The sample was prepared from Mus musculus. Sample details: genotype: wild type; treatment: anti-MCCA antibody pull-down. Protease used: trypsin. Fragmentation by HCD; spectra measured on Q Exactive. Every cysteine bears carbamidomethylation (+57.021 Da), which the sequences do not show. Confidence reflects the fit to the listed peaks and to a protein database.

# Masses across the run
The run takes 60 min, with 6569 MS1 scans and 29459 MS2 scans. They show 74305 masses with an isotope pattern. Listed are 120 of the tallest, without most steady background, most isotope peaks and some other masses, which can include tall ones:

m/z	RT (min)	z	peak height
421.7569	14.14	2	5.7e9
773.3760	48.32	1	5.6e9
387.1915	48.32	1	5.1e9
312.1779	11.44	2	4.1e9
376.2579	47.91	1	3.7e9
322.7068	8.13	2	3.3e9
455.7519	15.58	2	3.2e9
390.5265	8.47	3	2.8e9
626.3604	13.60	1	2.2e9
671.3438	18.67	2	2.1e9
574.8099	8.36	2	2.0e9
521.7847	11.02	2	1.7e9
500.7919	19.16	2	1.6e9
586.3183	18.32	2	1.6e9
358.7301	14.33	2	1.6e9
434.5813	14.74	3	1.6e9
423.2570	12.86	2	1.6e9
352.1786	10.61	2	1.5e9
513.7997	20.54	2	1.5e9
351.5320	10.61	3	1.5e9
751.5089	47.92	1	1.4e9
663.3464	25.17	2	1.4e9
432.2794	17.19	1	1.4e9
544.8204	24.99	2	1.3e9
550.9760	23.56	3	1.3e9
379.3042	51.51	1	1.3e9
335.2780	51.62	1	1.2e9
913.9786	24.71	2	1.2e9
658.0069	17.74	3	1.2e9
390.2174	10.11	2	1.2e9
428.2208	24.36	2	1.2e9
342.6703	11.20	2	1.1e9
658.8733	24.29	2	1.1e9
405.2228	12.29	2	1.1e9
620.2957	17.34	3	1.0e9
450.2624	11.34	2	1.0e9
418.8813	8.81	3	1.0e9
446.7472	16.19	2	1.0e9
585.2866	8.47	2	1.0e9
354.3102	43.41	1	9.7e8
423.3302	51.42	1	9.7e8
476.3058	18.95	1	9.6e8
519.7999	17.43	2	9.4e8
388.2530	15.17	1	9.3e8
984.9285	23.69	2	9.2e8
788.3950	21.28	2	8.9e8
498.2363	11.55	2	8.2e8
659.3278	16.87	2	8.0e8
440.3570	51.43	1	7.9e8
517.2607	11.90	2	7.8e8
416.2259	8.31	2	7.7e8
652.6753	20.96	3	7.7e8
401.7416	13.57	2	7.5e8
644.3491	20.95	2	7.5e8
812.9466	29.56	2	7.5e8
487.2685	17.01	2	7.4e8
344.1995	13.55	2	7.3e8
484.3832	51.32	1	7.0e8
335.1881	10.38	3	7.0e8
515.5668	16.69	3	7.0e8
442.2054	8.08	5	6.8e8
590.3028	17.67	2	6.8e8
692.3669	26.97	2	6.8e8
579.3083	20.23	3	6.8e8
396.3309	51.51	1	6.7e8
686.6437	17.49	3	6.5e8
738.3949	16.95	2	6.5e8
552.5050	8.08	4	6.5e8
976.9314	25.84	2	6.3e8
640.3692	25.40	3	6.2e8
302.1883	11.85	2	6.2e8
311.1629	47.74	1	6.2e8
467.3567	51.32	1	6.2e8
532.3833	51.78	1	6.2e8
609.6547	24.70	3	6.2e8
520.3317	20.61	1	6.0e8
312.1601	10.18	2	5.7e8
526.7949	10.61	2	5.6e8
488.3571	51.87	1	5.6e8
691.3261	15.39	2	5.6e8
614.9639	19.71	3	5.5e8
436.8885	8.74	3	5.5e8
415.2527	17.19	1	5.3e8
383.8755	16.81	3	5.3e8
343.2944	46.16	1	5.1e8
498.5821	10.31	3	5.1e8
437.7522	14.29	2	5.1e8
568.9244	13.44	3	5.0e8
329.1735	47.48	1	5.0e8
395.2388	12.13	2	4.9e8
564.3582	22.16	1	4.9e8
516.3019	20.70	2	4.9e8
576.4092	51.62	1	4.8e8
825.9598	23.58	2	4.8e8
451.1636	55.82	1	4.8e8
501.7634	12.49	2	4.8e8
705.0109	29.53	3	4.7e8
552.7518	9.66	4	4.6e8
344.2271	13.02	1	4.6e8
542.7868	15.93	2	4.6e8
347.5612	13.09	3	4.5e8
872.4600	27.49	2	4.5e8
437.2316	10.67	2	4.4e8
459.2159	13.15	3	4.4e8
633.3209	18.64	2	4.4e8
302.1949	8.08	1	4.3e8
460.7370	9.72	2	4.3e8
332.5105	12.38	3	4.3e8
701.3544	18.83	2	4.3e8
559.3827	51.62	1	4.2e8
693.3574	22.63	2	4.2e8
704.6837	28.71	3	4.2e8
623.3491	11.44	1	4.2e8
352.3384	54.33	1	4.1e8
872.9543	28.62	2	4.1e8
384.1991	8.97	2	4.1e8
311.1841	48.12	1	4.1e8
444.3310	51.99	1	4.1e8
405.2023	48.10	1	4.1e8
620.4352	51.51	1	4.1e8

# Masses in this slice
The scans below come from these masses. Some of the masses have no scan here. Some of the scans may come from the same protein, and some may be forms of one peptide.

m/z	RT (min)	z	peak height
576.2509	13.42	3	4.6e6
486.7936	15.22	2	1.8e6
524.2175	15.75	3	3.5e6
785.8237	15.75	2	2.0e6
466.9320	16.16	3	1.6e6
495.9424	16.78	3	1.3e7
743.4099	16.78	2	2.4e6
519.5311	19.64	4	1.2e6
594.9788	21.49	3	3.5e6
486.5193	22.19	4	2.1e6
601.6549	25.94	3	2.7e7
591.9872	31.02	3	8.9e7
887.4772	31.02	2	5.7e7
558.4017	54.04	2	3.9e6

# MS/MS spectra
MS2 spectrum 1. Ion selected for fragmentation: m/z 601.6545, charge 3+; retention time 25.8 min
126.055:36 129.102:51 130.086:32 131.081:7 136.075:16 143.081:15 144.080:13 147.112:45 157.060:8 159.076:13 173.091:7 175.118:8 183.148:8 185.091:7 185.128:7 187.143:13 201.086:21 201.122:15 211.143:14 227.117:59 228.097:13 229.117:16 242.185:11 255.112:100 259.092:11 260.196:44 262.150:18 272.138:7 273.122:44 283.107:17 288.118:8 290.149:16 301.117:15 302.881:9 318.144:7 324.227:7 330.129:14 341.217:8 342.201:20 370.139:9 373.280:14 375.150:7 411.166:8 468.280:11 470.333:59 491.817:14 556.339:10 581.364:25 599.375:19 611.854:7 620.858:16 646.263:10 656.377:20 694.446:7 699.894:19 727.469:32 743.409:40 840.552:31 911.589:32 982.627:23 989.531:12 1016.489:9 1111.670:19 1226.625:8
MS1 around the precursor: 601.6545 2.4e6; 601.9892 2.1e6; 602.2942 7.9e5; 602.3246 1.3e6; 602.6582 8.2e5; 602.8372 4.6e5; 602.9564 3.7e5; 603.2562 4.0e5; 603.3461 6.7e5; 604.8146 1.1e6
Peak identities:
147.112,y1 +K
260.196,y2 +I
373.280,y3 +I
187.143,y3(2+)
470.333,y4 +P
599.375,y5 +E
727.469,y6 +K
840.552,y7 +L
911.589,y8 +A
982.627,y9 +A
491.817,y9(2+)
1111.670,y10 +E
556.339,y10(2+)
620.858,y11(2+) +E
656.377,y12(2+) +A
699.894,y13(2+) +S
743.409,y14(2+) +S
318.144,b2 +(ac)-QF
129.102,y1-18
130.086,y1-17
242.185,y2-18
581.364,y5-18
611.854,y11-18(2+)
301.117,b2-17
143.081,a1
290.149,a2
131.081,int. SA-28
159.076,int. SA
173.091,int. AE-28
183.148,int. PI-28
185.128,int. AL
201.086,int. AE
211.143,int. PI
259.092,int. EE
288.118,int. SAE
324.227,int. PII
330.129,int. AEE
375.150,int. SSAE
468.280,int. LKEP
Possible sequences:
1. (ac)-QFSSAEEAALKEPIIK, 0.80
Protein: Methylcrotonoyl-CoA carboxylase beta chain, mitochondrial (Mccc2, Q3ULD5), if the peptide is right

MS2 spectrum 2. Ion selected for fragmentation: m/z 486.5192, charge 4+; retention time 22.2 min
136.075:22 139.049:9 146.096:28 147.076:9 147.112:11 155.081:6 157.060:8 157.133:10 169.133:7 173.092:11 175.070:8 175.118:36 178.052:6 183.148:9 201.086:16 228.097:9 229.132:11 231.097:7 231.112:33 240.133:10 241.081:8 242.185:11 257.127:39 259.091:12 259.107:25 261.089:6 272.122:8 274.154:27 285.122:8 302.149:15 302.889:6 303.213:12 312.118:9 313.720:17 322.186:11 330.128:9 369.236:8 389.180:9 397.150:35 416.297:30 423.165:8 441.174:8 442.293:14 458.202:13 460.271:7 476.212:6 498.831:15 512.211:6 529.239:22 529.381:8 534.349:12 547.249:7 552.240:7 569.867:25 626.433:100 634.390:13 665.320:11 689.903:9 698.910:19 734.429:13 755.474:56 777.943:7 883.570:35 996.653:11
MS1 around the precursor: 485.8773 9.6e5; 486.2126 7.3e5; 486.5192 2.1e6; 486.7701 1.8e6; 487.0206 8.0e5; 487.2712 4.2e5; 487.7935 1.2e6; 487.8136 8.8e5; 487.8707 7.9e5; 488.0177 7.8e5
Peak identities:
175.118,y1 +R
303.213,y2 +K
416.297,y3 +I
529.381,y4 +I
626.433,y5 +P
313.720,y5(2+)
755.474,y6 +E
883.570,y7 +K
442.293,y7(2+)
996.653,y8 +L
498.831,y8(2+)
534.349,y9(2+) +A
569.867,y10(2+) +A
634.390,y11(2+) +E
698.910,y12(2+) +E
734.429,y13(2+) +A
777.943,y14(2+) +S
155.081,b1 +(+26)-Q
302.149,b2 +F
389.180,b3 +S
476.212,b4 +S
547.249,b5 +A
369.236,y6-18(2+)
689.903,y12-18(2+)
285.122,b2-17
458.202,b4-18
529.239,b5-18
274.154,a2
147.076,int. SS-28
157.060,int. SS-18
173.092,int. AE-28
175.070,int. SS
201.086,int. AE
231.097,int. EE-28
241.081,int. EE-18
242.185,int. LK
259.091,int. EE
272.122,int. EAA
312.118,int. AEE-18
330.128,int. AEE
Possible sequences:
1. (+26)-QFSSAEEAALKEPIIKR, 0.90
Protein: Methylcrotonoyl-CoA carboxylase beta chain, mitochondrial (Mccc2, Q3ULD5)

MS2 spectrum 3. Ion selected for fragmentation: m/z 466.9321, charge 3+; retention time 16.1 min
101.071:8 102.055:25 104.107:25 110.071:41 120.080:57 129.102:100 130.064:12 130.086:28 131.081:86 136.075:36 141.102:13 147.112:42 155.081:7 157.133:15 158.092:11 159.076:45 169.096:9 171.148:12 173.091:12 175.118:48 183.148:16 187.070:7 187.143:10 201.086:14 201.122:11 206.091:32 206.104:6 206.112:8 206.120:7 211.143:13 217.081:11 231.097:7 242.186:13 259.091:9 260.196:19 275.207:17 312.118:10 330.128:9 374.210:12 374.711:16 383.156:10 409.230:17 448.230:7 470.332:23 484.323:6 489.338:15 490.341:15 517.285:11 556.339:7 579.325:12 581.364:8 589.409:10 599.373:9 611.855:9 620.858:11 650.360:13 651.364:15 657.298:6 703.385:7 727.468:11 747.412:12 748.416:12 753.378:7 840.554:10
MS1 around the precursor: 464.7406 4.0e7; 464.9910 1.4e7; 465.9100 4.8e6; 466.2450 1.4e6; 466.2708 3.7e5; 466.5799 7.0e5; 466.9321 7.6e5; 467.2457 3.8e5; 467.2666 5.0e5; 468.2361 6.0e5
Peak identities:
147.112,y1 +K
260.196,y2 +I
187.143,y3(2+) +I
470.332,y4 +P
599.373,y5 +E
727.468,y6 +K
840.554,y7 +L
556.339,y10(2+) +EAA
620.858,y11(2+) +E
159.076,b2 +SA
129.102,y1-18
130.086,y1-17
242.186,y2-18
581.364,y5-18
611.855,y11-18(2+)
131.081,a2
312.118,int. AEE-18
330.128,int. AEE
102.055,imm E
Possible sequences:
1. SAEEAALKEPIIK, 0.99
Protein: Methylcrotonoyl-CoA carboxylase beta chain, mitochondrial (Mccc2, Q3ULD5)

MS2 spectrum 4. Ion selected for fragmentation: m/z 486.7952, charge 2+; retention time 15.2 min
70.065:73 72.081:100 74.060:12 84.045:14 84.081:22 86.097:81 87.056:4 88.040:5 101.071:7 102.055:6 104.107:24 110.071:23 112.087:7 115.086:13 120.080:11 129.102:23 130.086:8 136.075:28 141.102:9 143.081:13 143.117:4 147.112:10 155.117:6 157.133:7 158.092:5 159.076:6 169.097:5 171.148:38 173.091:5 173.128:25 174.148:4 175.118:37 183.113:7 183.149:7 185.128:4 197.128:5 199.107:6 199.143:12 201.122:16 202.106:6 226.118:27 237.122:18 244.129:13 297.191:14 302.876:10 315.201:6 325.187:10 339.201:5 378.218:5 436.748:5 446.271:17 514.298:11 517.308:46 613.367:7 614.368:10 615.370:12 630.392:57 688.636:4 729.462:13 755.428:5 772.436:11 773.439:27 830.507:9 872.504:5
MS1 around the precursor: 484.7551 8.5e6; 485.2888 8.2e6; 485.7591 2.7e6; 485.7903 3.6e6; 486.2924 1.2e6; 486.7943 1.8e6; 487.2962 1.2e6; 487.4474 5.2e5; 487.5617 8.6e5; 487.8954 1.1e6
Peak identities:
175.118,y1 +R
446.271,y4 +TVA
517.308,y5 +A
630.392,y6 +L
729.462,y7 +V
830.507,y8 +T
143.081,b2 +AA
244.129,b3 +T
158.092,y1-17
613.367,y6-17
226.118,b3-18
325.187,b4-18
115.086,a2
157.133,int. LA-28
173.091,int. AT
173.128,int. TV-28
183.113,int. TV-18
185.128,int. LA
201.122,int. TV
72.081,imm V
74.060,imm T
86.097,imm L/I
112.087,imm R-17
Possible sequences:
1. AATVLATVAR, 0.99
Protein: Methylcrotonoyl-CoA carboxylase beta chain, mitochondrial (Mccc2, Q3ULD5)

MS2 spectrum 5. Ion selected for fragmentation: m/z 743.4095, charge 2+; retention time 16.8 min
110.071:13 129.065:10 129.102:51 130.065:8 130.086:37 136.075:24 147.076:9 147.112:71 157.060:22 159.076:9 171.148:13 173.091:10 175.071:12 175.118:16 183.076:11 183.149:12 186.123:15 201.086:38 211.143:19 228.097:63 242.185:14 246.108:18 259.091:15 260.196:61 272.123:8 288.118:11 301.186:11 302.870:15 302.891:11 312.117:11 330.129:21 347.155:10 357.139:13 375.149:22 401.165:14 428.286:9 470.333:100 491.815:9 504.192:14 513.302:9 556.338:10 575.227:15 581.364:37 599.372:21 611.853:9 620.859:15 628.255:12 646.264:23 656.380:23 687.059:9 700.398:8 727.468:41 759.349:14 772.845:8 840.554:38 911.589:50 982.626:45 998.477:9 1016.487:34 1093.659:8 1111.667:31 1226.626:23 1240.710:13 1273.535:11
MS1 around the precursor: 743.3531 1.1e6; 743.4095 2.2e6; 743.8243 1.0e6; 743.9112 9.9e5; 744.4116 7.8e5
Compared with scan 3, the neutral mass is about 87.03 Da heavier. Shared peaks include scan 3's y1, y2, y4, y5, y6, y7, y10(2+) and y11(2+). Shifted by that mass: scan 3's b2 to 246.108 (b3 here).
Peak identities:
147.112,y1 +K
260.196,y2 +I
470.333,y4 +PI
599.372,y5 +E
727.468,y6 +K
840.554,y7 +L
911.589,y8 +A
982.626,y9 +A
491.815,y9(2+)
1111.667,y10 +E
556.338,y10(2+)
1240.710,y11 +E
620.859,y11(2+)
656.380,y12(2+) +A
175.071,b2 +SS
246.108,b3 +A
375.149,b4 +E
504.192,b5 +E
575.227,b6 +A
646.264,b7 +A
759.349,b8 +L
1016.487,b10 +KE
1226.626,b12 +PI
129.102,y1-18
130.086,y1-17
242.185,y2-18
581.364,y5-18
1093.659,y10-18
611.853,y11-18(2+)
157.060,b2-18
228.097,b3-18
357.139,b4-18
628.255,b7-18
998.477,b10-18
147.076,a2
347.155,a4
159.076,int. SA
173.091,int. AE-28
183.076,int. AE-18
183.149,int. PI-28
201.086,int. AE
211.143,int. PI
259.091,int. EE
272.123,int. EAA
288.118,int. SAE
312.117,int. AEE-18
330.129,int. AEE
401.165,int. AEEA
Possible sequences:
1. SSAEEAALKEPIIK, 0.99
Protein: Methylcrotonoyl-CoA carboxylase beta chain, mitochondrial (Mccc2, Q3ULD5)

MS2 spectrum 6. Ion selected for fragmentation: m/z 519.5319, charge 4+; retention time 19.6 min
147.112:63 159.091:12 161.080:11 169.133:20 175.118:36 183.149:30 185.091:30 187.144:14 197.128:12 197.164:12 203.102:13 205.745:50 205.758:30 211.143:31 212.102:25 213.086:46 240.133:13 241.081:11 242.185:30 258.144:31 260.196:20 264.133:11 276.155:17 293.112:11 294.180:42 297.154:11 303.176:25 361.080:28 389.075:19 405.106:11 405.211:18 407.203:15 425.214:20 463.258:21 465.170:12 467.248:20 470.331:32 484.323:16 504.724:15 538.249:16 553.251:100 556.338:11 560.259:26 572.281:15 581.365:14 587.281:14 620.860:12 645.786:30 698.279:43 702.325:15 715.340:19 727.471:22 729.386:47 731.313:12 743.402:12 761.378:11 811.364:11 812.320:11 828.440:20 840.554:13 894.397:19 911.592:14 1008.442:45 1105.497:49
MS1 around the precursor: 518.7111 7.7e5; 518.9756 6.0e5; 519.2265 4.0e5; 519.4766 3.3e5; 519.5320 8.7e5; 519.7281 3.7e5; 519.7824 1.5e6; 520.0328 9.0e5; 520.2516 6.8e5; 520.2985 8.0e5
Against scan 5, this peptide measures about 589.29 Da heavier. The peaks in common include that scan's y1, y2, y4, y6, y7, y8, y10(2+) and y11(2+).
Peak identities:
147.112,y1 +K
260.196,y2 +I
187.144,y3(2+) +I
470.331,y4 +P
727.471,y6 +KE
840.554,y7 +L
911.592,y8 +A
556.338,y10(2+) +EA
620.860,y11(2+) +E
743.402,y14(2+) +SSA
242.185,y2-18
581.365,y5-18
297.154,b3-18
425.214,b4-18
572.281,b5-18
Possible sequences:
1. EGKQFSSAEEAALKEPIIK, 0.98
Protein: Methylcrotonoyl-CoA carboxylase beta chain, mitochondrial (Mccc2, Q3ULD5)

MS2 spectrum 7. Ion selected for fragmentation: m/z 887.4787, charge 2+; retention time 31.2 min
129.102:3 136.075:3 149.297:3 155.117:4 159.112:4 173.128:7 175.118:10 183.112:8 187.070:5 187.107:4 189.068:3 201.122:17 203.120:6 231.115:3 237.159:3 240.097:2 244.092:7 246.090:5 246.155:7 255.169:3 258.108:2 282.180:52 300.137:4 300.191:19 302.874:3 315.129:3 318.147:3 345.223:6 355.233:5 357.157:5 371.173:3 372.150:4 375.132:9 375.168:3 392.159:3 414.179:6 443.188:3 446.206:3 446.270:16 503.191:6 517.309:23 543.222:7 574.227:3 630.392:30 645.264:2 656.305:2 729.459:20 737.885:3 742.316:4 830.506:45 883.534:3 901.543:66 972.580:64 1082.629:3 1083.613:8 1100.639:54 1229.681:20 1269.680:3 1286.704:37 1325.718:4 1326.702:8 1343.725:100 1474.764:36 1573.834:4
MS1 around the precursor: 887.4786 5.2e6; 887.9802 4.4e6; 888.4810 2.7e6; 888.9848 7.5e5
Against scan 4, the neutral mass is about 801.37 Da heavier. Recurring here: scan 4's y1, y4, y5, y6, y7 and y8.
Peak identities:
175.118,y1 +R
246.155,y2 +A
345.223,y3 +V
446.270,y4 +T
517.309,y5 +A
630.392,y6 +L
729.459,y7 +V
830.506,y8 +T
901.543,y9 +A
972.580,y10 +A
1100.639,y11 +Q
1229.681,y12 +E
1286.704,y13 +G
1343.725,y14 +G
1474.764,y15 +M
737.885,y15(2+)
1573.834,y16 +V
201.122,b2 +IS
300.191,b3 +V
883.534,y9-18
1082.629,y11-18
1083.613,y11-17
1269.680,y13-17
1325.718,y14-18
1326.702,y14-17
183.112,b2-18
282.180,b3-18
656.305,b7-18
173.128,a2
159.112,int. SV-28
187.070,int. GE
187.107,int. SV
189.068,int. MG
203.120,int. VM-28
231.115,int. VM
240.097,int. EQ-18
244.092,int. GGE
246.090,int. MGG
258.108,int. EQ
300.137,int. SVM-18
315.129,int. GEQ
318.147,int. SVM
372.150,int. GGEQ
375.132,int. MGGE
375.168,int. SVMG
Possible sequences:
1. ISVMGGEQAATVLATVAR, 0.99
Protein: Methylcrotonoyl-CoA carboxylase beta chain, mitochondrial (Mccc2, Q3ULD5)

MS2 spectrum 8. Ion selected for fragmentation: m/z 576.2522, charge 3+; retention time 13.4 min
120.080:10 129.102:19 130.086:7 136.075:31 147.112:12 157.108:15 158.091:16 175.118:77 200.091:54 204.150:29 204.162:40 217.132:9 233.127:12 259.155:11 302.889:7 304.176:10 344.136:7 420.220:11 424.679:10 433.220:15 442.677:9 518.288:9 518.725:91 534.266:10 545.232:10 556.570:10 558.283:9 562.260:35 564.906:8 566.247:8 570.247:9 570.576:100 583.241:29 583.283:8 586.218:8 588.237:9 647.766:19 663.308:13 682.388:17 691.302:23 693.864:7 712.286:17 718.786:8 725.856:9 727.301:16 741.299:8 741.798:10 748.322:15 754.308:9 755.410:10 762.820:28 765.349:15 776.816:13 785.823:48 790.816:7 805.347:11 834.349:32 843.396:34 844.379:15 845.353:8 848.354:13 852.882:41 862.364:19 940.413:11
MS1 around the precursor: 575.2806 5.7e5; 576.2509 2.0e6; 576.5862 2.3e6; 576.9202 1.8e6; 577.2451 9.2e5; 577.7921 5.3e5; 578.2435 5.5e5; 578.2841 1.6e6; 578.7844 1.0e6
Peak identities: none made
Possible sequences: no peptide assigned

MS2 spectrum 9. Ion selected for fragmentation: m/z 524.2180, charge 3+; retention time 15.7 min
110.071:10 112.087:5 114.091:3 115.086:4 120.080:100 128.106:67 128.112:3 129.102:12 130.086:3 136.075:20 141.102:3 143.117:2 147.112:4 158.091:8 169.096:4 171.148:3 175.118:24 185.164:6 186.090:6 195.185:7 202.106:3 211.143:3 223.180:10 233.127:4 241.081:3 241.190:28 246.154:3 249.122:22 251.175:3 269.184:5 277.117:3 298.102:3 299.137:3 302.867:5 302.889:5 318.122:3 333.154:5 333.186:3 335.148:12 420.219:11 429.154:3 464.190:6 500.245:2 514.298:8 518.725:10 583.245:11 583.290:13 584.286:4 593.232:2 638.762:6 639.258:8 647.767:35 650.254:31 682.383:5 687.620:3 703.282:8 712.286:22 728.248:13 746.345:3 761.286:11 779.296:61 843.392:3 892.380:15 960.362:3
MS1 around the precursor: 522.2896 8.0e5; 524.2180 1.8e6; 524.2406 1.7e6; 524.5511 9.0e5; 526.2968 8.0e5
Peak identities:
175.118,y1 +R
246.154,y2 +A
333.186,y3 +S
420.219,y4 +S
746.345,y6 +YY
843.392,y7 +P
583.245,y10(2+) +E(na)GN
647.767,y11(2+) +E
712.286,y12(2+) +E
277.117,b2 +FE
728.248,b6
158.091,y1-17
638.762,y11-18(2+)
639.258,y11-17(2+)
703.282,y12-18(2+)
249.122,a2
112.087,imm R-17
120.080,imm F
136.075,imm Y
Possible sequences:
1. FEEEGNPYYSSAR with a sodium ion in place of a proton (+21.982 Da) (unlocalised), 0.90
Protein: Methylcrotonoyl-CoA carboxylase beta chain, mitochondrial (Mccc2, Q3ULD5)

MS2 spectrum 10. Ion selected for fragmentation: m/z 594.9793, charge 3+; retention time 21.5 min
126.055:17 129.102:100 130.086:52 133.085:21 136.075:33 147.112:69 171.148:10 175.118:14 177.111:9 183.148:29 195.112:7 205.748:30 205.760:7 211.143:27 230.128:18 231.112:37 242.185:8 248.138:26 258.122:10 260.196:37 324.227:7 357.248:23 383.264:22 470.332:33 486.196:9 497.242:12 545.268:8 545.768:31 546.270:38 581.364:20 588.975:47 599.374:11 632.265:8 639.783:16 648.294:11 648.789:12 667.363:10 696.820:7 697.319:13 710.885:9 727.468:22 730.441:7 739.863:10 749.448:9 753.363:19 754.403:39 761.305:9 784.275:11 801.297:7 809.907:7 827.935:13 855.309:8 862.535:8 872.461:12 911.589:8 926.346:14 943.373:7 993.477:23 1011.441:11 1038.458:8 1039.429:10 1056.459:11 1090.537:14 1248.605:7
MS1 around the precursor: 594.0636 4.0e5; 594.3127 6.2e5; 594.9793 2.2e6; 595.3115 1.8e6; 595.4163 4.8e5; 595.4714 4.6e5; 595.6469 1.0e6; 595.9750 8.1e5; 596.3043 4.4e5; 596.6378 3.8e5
Relative to scan 6, this peptide measures about 292.18 Da lighter. Shared peaks include that scan's y1, y2, y4, y6 and y8.
Peak identities:
147.112,y1 +K
260.196,y2 +I
470.332,y4 +PI
599.374,y5 +E
727.468,y6 +K
911.589,y8 +AL
667.363,y12(2+)
710.885,y13(2+) +S
754.403,y14(2+) +S
827.935,y15(2+) +F
801.297,b7
943.373,b9 +AA
1056.459,b10 +L
129.102,y1-18
130.086,y1-17
242.185,y2-18
581.364,y5-18
258.122,b2-18
632.265,b6-18
784.275,b7-17
855.309,b8-17
926.346,b9-17
1039.429,b10-17
648.294,b12-18(2+)
648.789,b12-17(2+)
696.820,b13-18(2+)
697.319,b13-17(2+)
753.363,b14-18(2+)
809.907,b15-18(2+)
248.138,a2
588.975,prec-18(3+)
183.148,int. PI-28
211.143,int. PI
324.227,int. PII
Possible sequences:
1. QFSSAEEAALKEPIIK + a sodium ion in place of a proton (+21.982 Da) (site open), 0.90
Protein: Methylcrotonoyl-CoA carboxylase beta chain, mitochondrial (Mccc2, Q3ULD5)

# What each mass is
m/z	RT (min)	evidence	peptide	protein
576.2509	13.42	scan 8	not assigned	-
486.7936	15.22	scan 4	AATVLATVAR	Mccc2
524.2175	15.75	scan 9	FEEEGNPYYSSAR and a sodium ion in place of a proton (+21.982 Da), position not fixed by the fragments	Mccc2
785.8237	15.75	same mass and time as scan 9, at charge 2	FEEEGNPYYSSAR with a sodium ion in place of a proton (+21.982 Da) (unlocalised)	Mccc2
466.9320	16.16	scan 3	SAEEAALKEPIIK	Mccc2
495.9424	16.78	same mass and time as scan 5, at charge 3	SSAEEAALKEPIIK	Mccc2
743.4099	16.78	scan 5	SSAEEAALKEPIIK	Mccc2
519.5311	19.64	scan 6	EGKQFSSAEEAALKEPIIK	Mccc2
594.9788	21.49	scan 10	QFSSAEEAALKEPIIK and a sodium ion in place of a proton (+21.982 Da), position not fixed by the fragments	Mccc2
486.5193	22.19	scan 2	(+26)-QFSSAEEAALKEPIIKR	Mccc2
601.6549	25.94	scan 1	(ac)-QFSSAEEAALKEPIIK (uncertain)	Mccc2, if the peptide is right
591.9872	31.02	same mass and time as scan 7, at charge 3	ISVMGGEQAATVLATVAR	Mccc2
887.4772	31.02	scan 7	ISVMGGEQAATVLATVAR	Mccc2
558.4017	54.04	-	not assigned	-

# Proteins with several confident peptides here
- Scans 2, 3, 4, 5, 6, 7, 9 and 10: 8 peptides of Methylcrotonoyl-CoA carboxylase beta chain, mitochondrial (Mccc2, Q3ULD5). These scans cover residues 470-487 and 493-525 of its 563 residues. Scan 1 may belong here too.